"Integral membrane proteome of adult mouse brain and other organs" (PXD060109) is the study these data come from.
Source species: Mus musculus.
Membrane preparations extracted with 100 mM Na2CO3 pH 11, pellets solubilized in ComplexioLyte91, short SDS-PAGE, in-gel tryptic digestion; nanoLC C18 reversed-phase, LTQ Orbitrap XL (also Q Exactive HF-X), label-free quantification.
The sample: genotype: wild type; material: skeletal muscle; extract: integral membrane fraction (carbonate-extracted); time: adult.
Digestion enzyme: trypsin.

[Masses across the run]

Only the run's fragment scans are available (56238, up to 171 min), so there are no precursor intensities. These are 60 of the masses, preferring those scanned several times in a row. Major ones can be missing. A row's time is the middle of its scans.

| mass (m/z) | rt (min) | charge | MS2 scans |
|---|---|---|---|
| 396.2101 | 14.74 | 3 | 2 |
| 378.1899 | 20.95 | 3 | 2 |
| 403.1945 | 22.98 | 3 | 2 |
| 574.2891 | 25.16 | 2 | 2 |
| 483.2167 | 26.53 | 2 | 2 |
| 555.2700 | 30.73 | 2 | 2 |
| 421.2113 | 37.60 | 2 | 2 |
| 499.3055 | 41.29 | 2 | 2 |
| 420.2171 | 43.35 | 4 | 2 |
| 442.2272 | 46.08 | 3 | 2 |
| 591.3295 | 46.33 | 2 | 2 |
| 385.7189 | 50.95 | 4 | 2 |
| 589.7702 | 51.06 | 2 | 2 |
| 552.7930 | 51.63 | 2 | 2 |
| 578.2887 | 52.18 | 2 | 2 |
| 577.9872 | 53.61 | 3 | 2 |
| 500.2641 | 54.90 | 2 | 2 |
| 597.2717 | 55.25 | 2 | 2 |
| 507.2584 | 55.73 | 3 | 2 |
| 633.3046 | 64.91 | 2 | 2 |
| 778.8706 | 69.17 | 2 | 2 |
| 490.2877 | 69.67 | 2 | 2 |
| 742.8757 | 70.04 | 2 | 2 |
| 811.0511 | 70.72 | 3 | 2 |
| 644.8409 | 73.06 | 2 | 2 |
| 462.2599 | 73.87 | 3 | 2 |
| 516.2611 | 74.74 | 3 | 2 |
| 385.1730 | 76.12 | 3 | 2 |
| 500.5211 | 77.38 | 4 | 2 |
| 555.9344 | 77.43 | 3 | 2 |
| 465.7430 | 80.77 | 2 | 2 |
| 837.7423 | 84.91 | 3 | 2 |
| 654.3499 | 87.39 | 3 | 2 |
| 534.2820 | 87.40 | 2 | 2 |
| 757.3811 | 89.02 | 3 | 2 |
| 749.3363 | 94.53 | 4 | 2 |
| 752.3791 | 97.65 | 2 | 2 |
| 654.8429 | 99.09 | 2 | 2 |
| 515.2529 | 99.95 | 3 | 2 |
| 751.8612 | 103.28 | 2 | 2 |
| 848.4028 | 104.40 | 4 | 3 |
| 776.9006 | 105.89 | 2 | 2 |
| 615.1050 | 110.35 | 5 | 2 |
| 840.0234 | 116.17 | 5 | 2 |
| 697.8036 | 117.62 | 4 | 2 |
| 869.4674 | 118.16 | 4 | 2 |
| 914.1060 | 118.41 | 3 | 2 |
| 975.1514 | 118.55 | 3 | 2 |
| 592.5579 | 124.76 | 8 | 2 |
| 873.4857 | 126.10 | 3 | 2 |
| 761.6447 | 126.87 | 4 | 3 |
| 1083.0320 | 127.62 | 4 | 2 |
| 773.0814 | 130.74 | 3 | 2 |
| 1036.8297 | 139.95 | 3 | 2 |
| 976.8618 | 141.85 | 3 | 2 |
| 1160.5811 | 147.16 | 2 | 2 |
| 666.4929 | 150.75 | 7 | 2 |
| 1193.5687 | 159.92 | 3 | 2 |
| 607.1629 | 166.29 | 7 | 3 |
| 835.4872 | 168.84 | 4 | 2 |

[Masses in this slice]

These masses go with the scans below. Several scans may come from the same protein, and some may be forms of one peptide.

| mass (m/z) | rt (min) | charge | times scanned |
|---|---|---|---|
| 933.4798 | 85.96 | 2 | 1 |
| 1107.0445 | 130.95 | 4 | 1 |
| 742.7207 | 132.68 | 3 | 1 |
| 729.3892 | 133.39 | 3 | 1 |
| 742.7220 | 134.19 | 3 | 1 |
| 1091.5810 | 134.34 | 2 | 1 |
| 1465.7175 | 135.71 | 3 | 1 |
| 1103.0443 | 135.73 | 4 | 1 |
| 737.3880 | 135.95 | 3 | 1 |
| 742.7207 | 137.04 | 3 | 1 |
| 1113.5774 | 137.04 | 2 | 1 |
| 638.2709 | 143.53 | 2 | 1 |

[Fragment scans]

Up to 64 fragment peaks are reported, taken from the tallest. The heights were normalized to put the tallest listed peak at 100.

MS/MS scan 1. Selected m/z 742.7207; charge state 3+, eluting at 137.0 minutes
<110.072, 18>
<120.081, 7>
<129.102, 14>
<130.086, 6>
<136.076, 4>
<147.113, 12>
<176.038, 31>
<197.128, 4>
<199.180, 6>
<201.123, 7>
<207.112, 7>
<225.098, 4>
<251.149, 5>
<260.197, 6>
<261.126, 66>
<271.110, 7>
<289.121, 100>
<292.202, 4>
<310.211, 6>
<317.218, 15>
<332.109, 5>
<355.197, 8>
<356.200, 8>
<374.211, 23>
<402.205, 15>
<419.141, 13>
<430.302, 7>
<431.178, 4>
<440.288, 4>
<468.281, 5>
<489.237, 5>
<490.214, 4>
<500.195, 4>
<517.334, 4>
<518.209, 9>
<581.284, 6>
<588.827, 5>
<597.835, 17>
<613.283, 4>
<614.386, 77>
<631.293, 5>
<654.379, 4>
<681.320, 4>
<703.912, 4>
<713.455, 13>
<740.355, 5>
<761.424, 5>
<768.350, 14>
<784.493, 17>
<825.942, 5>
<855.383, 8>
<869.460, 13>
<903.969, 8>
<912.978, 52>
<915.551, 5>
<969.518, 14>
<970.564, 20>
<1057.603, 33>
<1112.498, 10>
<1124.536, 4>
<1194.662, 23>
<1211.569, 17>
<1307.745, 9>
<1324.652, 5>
Peak identities:
147.113	y1
260.197	y2
317.218	y3
430.302	y4
517.334	y5
614.386	y6
713.455	y7
784.493	y8
970.564	y9
1057.603	y10
1194.662	y11
597.835	y11++
1307.745	y12
654.379	y12++
703.912	y13++
761.424	y14++
825.942	y15++
869.460	y16++
912.978	y17++
969.518	y18++
176.038	b1
289.121	b2
402.205	b3
489.237	b4
129.102	y1-H2O
130.086	y1-NH3
588.827	y11-H2O++
903.969	y17-H2O++
271.110	b2-H2O
261.126	a2
374.211	a3
197.128	int. VP
201.123	int. IS
225.098	int. HS
251.149	int. LH
332.109	int. SED
355.197	int. AVPS
419.141	int. SSED
431.178	int. SEDV
468.281	int. PSLGL
110.072	imm(H)
Interpretation: [Formyl]-M[Oxidation]LISSEDVLHSWAVPSLGLK 90%

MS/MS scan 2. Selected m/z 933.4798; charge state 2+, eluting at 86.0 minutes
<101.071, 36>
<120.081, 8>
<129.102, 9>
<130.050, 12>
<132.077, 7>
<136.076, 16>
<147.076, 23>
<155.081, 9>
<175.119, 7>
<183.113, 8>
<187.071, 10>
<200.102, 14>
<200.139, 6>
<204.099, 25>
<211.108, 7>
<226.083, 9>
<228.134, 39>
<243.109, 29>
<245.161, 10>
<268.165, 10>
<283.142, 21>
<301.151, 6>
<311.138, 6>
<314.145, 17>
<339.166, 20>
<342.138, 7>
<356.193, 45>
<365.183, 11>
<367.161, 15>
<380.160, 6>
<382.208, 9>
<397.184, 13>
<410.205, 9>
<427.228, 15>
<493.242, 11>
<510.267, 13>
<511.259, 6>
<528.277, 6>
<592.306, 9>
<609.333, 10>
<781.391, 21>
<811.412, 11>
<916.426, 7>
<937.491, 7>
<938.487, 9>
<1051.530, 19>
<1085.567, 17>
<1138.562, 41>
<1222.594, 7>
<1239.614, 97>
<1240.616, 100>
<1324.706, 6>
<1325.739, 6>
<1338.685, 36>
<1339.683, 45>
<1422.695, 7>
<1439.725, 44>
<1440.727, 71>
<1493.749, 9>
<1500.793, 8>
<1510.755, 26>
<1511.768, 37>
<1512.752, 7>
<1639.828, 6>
Peak identities:
147.076	y1
204.099	y2
367.161	y3
781.391	y7
937.491	y8
1051.530	y9
1138.562	y10
1239.614	y11
1338.685	y12
1439.725	y13
1510.755	y14
228.134	b2
356.193	b3
427.228	b4
528.277	b5
1085.567	b10
130.050	y1-NH3
187.071	y2-NH3
1422.695	y13-NH3
1493.749	y14-NH3
211.108	b2-NH3
339.166	b3-NH3
410.205	b4-NH3
510.267	b5-H2O
609.333	b6-H2O
200.139	a2
155.081	int. PG
200.102	int. QA
243.109	int. NQ
268.165	int. PGL
283.142	int. FY-CO
301.151	int. QAT
311.138	int. FY
314.145	int. NQA
101.071	imm(Q)
120.081	imm(F)
136.076	imm(Y)
1240.616	y11 isotope
1339.683	y12 isotope
1440.727	y13 isotope
1511.768	y14 isotope
Interpretation: LNQATVTSNRPGLFYGQ 99%

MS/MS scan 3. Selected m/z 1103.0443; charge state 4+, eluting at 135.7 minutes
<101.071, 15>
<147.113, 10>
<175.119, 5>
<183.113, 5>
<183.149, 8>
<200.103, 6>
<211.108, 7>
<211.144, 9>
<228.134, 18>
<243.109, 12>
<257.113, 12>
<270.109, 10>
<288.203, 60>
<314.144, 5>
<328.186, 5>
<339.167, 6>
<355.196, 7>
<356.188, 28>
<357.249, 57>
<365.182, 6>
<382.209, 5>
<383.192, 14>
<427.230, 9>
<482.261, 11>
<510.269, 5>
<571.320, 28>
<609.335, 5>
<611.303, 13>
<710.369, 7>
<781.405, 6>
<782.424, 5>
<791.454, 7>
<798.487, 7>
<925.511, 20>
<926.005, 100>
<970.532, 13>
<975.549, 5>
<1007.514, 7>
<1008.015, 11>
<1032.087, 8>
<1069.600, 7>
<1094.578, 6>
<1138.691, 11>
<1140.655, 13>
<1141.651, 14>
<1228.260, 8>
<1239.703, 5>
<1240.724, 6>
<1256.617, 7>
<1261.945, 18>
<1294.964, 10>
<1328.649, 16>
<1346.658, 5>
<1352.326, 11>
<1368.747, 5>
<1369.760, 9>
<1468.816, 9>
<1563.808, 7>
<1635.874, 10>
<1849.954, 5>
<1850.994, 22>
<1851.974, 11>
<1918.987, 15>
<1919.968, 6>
Peak identities: no assignments
Interpretation: unknown

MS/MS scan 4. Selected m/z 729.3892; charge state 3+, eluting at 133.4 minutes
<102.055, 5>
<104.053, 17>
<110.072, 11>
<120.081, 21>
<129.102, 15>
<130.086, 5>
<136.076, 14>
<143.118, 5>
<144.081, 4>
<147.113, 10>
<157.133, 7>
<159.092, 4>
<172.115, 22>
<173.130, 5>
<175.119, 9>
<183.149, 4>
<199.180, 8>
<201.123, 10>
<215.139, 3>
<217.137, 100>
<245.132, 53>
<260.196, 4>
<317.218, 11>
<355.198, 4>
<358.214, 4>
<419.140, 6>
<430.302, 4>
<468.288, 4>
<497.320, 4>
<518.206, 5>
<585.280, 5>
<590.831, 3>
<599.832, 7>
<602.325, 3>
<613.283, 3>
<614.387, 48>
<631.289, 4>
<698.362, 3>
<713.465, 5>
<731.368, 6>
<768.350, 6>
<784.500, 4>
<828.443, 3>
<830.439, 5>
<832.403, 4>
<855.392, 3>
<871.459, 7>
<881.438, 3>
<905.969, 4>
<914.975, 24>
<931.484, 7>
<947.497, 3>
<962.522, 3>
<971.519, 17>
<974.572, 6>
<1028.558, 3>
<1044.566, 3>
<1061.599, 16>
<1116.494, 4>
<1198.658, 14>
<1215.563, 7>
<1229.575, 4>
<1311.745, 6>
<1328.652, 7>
Against scan 1, the neutral mass is about 39.99 Da lighter. Recurring here: that scan's y1, y2, y3, y4, y6 and y8.
Peak identities:
147.113	y1
260.196	y2
317.218	y3
430.302	y4
614.387	y6
784.500	y8
974.572	y9
1061.599	y10
1198.658	y11
599.832	y11++
1311.745	y12
871.459	y16++
914.975	y17++
971.519	y18++
245.132	b2
358.214	b3
129.102	y1-H2O
130.086	y1-NH3
1044.566	y10-NH3
590.831	y11-H2O++
905.969	y17-H2O++
217.137	a2
173.130	int. IS-CO
201.123	int. IS
355.198	int. AVPS
419.140	int. SSED
102.055	imm(E)
104.053	imm(M)
110.072	imm(H)
159.092	imm(W)
Interpretation: MLISSEDVLHSW[Trp->Kynurenin]AVPSLGLK 90%

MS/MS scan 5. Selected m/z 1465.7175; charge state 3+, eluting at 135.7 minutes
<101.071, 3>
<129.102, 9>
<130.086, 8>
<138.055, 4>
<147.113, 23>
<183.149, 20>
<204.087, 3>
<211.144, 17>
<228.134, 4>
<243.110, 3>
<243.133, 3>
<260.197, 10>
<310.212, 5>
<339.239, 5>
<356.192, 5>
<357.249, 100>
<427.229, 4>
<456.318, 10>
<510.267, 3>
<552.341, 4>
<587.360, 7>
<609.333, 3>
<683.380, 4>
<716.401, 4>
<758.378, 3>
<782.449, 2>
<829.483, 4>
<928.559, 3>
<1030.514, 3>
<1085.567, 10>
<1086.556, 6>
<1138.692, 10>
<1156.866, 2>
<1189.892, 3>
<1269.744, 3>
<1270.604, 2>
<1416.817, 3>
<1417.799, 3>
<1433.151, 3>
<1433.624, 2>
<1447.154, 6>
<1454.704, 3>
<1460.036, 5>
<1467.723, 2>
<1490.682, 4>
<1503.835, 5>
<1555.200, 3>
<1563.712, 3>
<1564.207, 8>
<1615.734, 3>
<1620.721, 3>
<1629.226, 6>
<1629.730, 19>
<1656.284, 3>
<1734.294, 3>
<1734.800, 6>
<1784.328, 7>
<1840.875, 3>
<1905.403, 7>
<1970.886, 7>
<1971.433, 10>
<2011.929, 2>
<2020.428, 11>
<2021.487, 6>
Compared with scan 2, the neutral mass is about 2529.19 Da heavier. Recurring here: scan 2's b2, b3, b4 and b10.
Peak identities:
147.113	y1
260.197	y2
357.249	y3
456.318	y4
587.360	y5
716.401	y6
829.483	y7
928.559	y8
1138.692	y10
1269.744	y11
1503.835	y13
1086.556	y19++
228.134	b2
356.192	b3
427.229	b4
1085.567	b10
1563.712	b28++
1629.226	b29++
1734.294	b31++
129.102	y1-H2O
130.086	y1-NH3
339.239	y3-H2O
510.267	b5-H2O
609.333	b6-H2O
1555.200	b28-NH3++
1620.721	b29-NH3++
1460.036	precursor-NH3+++
183.149	int. PI-CO
211.144	int. PI
243.110	int. NQ
243.133	int. EI
310.212	int. PIV
552.341	int. PIVLE
683.380	int. PIVLEM
101.071	imm(Q)
1564.207	b28++ isotope
1629.730	b29++ isotope
1734.800	b31++ isotope
Interpretation: LNQATVTSNRPGLFYGQC[Carbamidomethyl]SEIC[Carbamidomethyl]GSNHSFMPIVLEMVPLK 90%

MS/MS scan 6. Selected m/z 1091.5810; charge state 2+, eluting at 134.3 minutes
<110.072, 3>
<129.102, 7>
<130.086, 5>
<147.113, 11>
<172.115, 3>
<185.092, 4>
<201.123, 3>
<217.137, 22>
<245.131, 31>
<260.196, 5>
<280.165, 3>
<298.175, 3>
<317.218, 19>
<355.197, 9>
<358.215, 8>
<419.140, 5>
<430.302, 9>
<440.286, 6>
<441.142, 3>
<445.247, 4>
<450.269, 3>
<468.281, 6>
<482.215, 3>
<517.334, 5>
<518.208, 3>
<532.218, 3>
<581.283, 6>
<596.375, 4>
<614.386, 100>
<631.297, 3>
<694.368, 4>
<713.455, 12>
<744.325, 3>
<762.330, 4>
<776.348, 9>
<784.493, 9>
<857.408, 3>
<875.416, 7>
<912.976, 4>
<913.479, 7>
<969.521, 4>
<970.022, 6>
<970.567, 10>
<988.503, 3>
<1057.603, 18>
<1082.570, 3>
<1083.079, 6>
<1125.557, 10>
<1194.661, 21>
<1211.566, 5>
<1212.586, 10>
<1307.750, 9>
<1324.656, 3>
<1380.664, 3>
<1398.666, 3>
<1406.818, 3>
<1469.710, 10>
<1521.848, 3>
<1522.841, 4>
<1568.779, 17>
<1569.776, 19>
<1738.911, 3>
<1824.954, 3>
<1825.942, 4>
Compared with scan 4, the neutral mass is about 4.00 Da lighter. Shared peaks include that scan's b2, b3, y1, y2, y3, y4, y6 and y8. Shifted by that mass, divided by the ion's charge: that scan's y9 to 970.567, y10 to 1057.603, y11 to 1194.661, y12 to 1307.750, y17++ to 912.976.
Peak identities:
147.113	y1
260.196	y2
317.218	y3
430.302	y4
517.334	y5
614.386	y6
713.455	y7
784.493	y8
970.567	y9
1057.603	y10
1194.661	y11
1307.750	y12
1406.818	y13
1521.848	y14
1824.954	y17
912.976	y17++
969.521	y18++
245.131	b2
358.215	b3
445.247	b4
776.348	b7
875.416	b8
988.503	b9
1125.557	b10
1212.586	b11
1398.666	b12
1469.710	b13
1568.779	b14
129.102	y1-H2O
130.086	y1-NH3
596.375	y6-H2O
857.408	b8-H2O
1380.664	b12-H2O
217.137	a2
1082.570	precursor-H2O++
185.092	int. PS
201.123	int. IS
280.165	int. PSL-H2O
298.175	int. PSL
355.197	int. AVPS
419.140	int. SSED
468.281	int. PSLGL
482.215	int. HSWA
110.072	imm(H)
913.479	y17++ isotope
970.022	y18++ isotope
1083.079	precursor-H2O++ isotope
1522.841	y14 isotope
1569.776	b14 isotope
1825.942	y17 isotope
Interpretation: MLISSEDVLHSWAVPSLGLK 99%

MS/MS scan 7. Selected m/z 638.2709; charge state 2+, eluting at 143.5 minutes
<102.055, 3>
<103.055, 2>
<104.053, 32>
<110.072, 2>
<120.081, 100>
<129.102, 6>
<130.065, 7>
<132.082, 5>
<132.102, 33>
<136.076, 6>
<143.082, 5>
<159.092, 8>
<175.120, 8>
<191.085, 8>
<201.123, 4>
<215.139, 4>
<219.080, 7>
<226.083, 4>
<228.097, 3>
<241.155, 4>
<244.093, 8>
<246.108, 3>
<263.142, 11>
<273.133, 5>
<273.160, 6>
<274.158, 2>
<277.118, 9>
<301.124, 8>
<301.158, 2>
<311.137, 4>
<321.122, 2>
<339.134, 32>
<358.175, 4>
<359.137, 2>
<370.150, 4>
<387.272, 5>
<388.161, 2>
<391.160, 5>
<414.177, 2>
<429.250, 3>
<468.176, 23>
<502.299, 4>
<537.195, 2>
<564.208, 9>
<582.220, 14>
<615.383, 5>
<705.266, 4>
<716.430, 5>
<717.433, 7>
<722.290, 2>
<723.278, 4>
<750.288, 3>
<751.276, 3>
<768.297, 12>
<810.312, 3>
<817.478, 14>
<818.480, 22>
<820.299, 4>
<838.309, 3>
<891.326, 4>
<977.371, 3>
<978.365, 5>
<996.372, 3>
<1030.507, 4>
Peak identities:
132.102	y1
263.142	y2
339.134	b2
468.176	b3
582.220	b4
768.297	b5
321.122	b2-H2O
564.208	b4-H2O
750.288	b5-H2O
751.276	b5-NH3
838.309	b6-NH3
996.372	b8-NH3
311.137	a2
191.085	int. SM-CO
219.080	int. SM
226.083	int. EN-H2O
228.097	int. SAS-H2O
244.093	int. EN
246.108	int. SAS
277.118	int. FE
370.150	int. NWS-H2O
388.161	int. NWS
391.160	int. FEN
102.055	imm(E)
104.053	imm(M)
120.081	imm(F)
136.076	imm(Y)
159.092	imm(W)
Interpretation: [Formyl]-YFENWSASMI 85%; alternatively something unlisted 15%

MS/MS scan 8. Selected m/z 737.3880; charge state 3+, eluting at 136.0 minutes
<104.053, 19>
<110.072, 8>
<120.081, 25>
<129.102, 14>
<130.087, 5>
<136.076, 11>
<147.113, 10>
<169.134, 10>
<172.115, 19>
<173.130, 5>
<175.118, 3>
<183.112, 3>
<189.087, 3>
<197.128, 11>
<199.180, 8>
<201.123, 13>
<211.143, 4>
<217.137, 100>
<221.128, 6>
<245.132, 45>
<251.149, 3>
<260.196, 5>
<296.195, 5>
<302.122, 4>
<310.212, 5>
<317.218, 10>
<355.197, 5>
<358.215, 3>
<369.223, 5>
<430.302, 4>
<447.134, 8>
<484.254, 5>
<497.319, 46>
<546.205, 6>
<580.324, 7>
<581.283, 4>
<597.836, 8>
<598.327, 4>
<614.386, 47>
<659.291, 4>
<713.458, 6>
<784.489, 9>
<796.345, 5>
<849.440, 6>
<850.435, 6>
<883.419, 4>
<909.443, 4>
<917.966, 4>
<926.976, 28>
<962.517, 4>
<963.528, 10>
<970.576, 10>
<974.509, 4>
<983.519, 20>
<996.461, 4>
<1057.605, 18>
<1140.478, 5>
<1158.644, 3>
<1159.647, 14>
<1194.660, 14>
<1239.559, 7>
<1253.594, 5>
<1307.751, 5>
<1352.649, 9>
Peak identities:
147.113	y1
260.196	y2
317.218	y3
430.302	y4
614.386	y6
713.458	y7
784.489	y8
970.576	y9
1057.605	y10
1194.660	y11
597.836	y11++
1307.751	y12
926.976	y17++
983.519	y18++
245.132	b2
358.215	b3
129.102	y1-H2O
130.087	y1-NH3
917.966	y17-H2O++
974.509	y18-H2O++
217.137	a2
169.134	int. VP-CO
173.130	int. SL-CO
183.112	int. SL-H2O
197.128	int. VP
201.123	int. SL
251.149	int. LH
355.197	int. AVPS
447.134	int. S[Formyl]SED
104.053	imm(M)
110.072	imm(H)
Interpretation: MLIS[Formyl]SEDVLHSWAVPSLGLK 45%; alternatively MLISS[Formyl]EDVLHSWAVPSLGLK 40%; alternatively something unlisted 15%
Too few site-determining ions to place the modification firmly.

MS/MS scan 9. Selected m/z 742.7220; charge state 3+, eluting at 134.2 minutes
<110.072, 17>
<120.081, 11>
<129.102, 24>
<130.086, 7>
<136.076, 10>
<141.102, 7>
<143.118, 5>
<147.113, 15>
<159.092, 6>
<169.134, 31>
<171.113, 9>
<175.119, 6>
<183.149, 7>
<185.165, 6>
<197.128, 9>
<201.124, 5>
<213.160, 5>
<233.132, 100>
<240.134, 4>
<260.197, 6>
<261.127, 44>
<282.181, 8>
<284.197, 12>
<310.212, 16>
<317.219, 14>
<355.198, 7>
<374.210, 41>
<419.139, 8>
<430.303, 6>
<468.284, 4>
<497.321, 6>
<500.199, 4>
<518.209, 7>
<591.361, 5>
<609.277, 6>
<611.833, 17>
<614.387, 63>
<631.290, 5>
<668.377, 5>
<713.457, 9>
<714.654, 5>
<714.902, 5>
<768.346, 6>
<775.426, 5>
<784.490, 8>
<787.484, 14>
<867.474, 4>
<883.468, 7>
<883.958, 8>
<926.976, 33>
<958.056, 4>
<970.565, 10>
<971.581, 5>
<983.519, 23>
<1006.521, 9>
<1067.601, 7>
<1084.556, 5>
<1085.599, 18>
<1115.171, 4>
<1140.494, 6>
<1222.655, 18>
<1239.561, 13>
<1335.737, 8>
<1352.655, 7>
Same precursor as scan 1, but 3 min earlier. A modification may sit on another residue here, which would move the fragments between the two sites. The peaks in common include that scan's y1, y2, y3, y4, y6, y7, y8 and y9.
Peak identities:
147.113	y1
260.197	y2
317.219	y3
430.303	y4
614.387	y6
713.457	y7
784.490	y8
970.565	y9
1085.599	y10
1222.655	y11
611.833	y11++
1335.737	y12
668.377	y12++
775.426	y14++
883.468	y16++
926.976	y17++
983.519	y18++
261.127	b2
374.210	b3
129.102	y1-H2O
130.086	y1-NH3
197.128	b2-CH4SO
310.212	b3-CH4SO
233.132	a2
143.118	int. AV-CO
171.113	int. AV
185.165	int. VL-CO
201.124	int. IS
213.160	int. VL
284.197	int. LGL
355.198	int. AVPS
419.139	int. SSED
468.284	int. PSLGL
110.072	imm(H)
159.092	imm(W)
Interpretation: M[Oxidation]LISSEDVLHS[Formyl]WAVPSLGLK 90%

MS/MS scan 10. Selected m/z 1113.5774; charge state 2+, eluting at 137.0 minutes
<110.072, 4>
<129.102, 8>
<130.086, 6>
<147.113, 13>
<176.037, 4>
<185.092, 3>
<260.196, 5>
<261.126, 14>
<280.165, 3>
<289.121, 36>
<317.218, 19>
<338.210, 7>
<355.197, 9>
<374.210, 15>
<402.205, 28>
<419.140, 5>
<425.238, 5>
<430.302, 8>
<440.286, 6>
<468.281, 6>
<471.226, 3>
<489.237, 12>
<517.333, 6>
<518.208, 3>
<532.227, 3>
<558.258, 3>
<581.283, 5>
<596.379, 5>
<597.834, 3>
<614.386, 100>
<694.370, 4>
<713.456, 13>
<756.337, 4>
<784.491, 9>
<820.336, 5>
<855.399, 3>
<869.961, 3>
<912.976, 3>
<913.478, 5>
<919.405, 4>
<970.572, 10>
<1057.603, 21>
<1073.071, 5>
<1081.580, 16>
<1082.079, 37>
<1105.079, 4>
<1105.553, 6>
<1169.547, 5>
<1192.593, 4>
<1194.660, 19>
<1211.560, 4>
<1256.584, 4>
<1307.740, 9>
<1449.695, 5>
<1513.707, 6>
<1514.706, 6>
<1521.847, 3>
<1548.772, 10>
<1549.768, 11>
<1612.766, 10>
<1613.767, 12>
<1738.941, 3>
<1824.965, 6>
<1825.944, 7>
Same neutral mass as scan 1, in a different charge state and at about the same time. The peaks in common include that scan's y7, y8, y9, y10, y11, y11++, y12 and y17++.
Peak identities:
147.113	y1
260.196	y2
317.218	y3
430.302	y4
517.333	y5
614.386	y6
713.456	y7
784.491	y8
970.572	y9
1057.603	y10
1194.660	y11
597.834	y11++
1307.740	y12
1521.847	y14
912.976	y17++
176.037	b1
289.121	b2
402.205	b3
489.237	b4
820.336	b7
919.405	b8
1169.547	b10
1256.584	b11
1513.707	b13
1612.766	b14
129.102	y1-H2O
130.086	y1-NH3
596.379	y6-H2O
338.210	b3-CH4SO
425.238	b4-CH4SO
471.226	b4-H2O
558.258	b5-H2O
756.337	b7-CH4SO
1105.553	b10-CH4SO
1449.695	b13-CH4SO
1548.772	b14-CH4SO
261.126	a2
374.210	a3
1081.580	precursor-CH4SO++
185.092	int. PS
355.197	int. AVPS
419.140	int. SSED
468.281	int. PSLGL
110.072	imm(H)
913.478	y17++ isotope
1082.079	precursor-CH4SO++ isotope
1514.706	b13 isotope
1549.768	b14-CH4SO isotope
1613.767	b14 isotope
Interpretation: [Formyl]-M[Oxidation]LISSEDVLHSWAVPSLGLK 90%

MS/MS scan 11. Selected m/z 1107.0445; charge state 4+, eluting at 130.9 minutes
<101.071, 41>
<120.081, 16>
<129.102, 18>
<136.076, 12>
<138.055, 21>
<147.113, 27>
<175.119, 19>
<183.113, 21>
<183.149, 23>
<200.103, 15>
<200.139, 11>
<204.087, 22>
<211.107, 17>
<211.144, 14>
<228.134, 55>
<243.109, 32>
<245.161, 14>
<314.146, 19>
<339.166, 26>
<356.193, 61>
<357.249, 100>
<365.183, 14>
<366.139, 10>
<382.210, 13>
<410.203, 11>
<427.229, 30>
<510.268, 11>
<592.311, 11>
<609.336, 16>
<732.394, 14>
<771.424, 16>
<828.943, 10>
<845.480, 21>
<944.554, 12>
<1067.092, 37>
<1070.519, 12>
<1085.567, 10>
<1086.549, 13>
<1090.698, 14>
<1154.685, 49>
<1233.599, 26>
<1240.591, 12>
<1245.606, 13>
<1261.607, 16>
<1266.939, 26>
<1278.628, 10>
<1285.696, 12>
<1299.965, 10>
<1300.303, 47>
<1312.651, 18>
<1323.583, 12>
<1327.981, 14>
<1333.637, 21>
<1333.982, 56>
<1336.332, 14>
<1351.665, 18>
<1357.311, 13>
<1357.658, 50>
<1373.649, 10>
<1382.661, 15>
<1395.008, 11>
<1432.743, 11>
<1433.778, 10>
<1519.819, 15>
Peak identities:
147.113	y1
357.249	y3
732.394	y6
845.480	y7
944.554	y8
1154.685	y10
1519.819	y13
828.943	y14++
1266.939	y33+++
1299.965	y34+++
1333.637	y35+++
1357.311	y36+++
228.134	b2
356.193	b3
427.229	b4
1085.567	b10
129.102	y1-H2O
1373.649	y24-NH3++
211.107	b2-NH3
339.166	b3-NH3
410.203	b4-NH3
510.268	b5-H2O
609.336	b6-H2O
200.139	a2
183.149	int. PI-CO
200.103	int. QA
211.144	int. PI
243.109	int. NQ
314.146	int. NQA
101.071	imm(Q)
120.081	imm(F)
136.076	imm(Y)
1333.982	y35+++ isotope
Interpretation: LNQATVTSNRPGLFYGQC[Carbamidomethyl]SEIC[Propionamide]GSNHSFMPIVLEM[Oxidation]VPLK 30%; alternatively something unlisted 70%

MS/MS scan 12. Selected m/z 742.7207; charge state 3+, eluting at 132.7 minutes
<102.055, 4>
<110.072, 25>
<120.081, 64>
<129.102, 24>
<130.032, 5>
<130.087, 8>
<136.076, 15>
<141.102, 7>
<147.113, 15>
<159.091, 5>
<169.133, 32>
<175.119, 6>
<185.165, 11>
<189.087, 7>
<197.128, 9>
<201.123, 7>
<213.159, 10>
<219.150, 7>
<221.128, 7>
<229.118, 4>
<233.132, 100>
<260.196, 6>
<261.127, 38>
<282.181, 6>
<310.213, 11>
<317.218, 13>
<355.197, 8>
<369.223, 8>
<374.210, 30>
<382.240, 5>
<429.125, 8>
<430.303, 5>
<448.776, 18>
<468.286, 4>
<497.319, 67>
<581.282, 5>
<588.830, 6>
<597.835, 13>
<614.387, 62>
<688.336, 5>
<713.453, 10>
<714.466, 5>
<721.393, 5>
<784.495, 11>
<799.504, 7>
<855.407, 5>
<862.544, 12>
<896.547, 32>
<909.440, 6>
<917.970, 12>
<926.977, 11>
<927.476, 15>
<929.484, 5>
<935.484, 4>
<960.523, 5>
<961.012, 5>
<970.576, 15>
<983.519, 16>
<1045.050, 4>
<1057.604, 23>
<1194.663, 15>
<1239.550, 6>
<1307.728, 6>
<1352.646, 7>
Peak identities:
147.113	y1
260.196	y2
317.218	y3
430.303	y4
614.387	y6
713.453	y7
784.495	y8
970.576	y9
1057.604	y10
1194.663	y11
597.835	y11++
926.977	y17++
983.519	y18++
261.127	b2
374.210	b3
855.407	b15++
129.102	y1-H2O
130.087	y1-NH3
588.830	y11-H2O++
917.970	y17-H2O++
197.128	b2-CH4SO
310.213	b3-CH4SO
233.132	a2
721.393	precursor-CH4SO+++
185.165	int. VL-CO
201.123	int. SL
213.159	int. VL
229.118	int. IS[Formyl]
355.197	int. AVPS
102.055	imm(E)
110.072	imm(H)
159.091	imm(W)
927.476	y17++ isotope
Interpretation: M[Oxidation]LIS[Formyl]SEDVLHSWAVPSLGLK 45%; alternatively M[Oxidation]LISS[Formyl]EDVLHSWAVPSLGLK 45%; alternatively something unlisted 10%
Too few site-determining ions to place the modification firmly.

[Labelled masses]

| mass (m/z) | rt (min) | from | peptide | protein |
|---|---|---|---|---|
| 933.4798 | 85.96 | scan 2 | LNQATVTSNRPGLFYGQ | Mtco2 |
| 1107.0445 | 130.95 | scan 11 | LNQATVTSNRPGLFYGQC[Carbamidomethyl]SEIC[Propionamide]GSNHSFMPIVLEM[Oxidation]VPLK (only a guess) | Mtco2, if the peptide is right |
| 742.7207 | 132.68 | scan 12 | M[Oxidation]LIS[Formyl]SEDVLHSWAVPSLGLK (site uncertain) | Mtco2 |
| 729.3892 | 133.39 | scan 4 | MLISSEDVLHSW[Trp->Kynurenin]AVPSLGLK | Mtco2 |
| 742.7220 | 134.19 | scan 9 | M[Oxidation]LISSEDVLHS[Formyl]WAVPSLGLK | Mtco2 |
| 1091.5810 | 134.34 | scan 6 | MLISSEDVLHSWAVPSLGLK | Mtco2 |
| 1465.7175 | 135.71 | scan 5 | LNQATVTSNRPGLFYGQC[Carbamidomethyl]SEIC[Carbamidomethyl]GSNHSFMPIVLEMVPLK | Mtco2 |
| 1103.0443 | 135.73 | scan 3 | no label | - |
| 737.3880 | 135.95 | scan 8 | MLIS[Formyl]SEDVLHSWAVPSLGLK (site uncertain) | Mtco2 |
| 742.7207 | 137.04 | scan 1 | [Formyl]-M[Oxidation]LISSEDVLHSWAVPSLGLK | Mtco2 |
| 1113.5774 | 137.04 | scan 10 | [Formyl]-M[Oxidation]LISSEDVLHSWAVPSLGLK | Mtco2 |
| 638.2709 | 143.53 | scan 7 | [Formyl]-YFENWSASMI | Mtco2 |

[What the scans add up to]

- Scans 1, 2, 4, 5, 6, 7, 8, 9, 10 and 12: 4 peptides of Cytochrome c oxidase subunit 2 (Mtco2, P00405). These scans cover residues 152-171 and 179-227 of its 227 residues. Scan 11 may belong here too.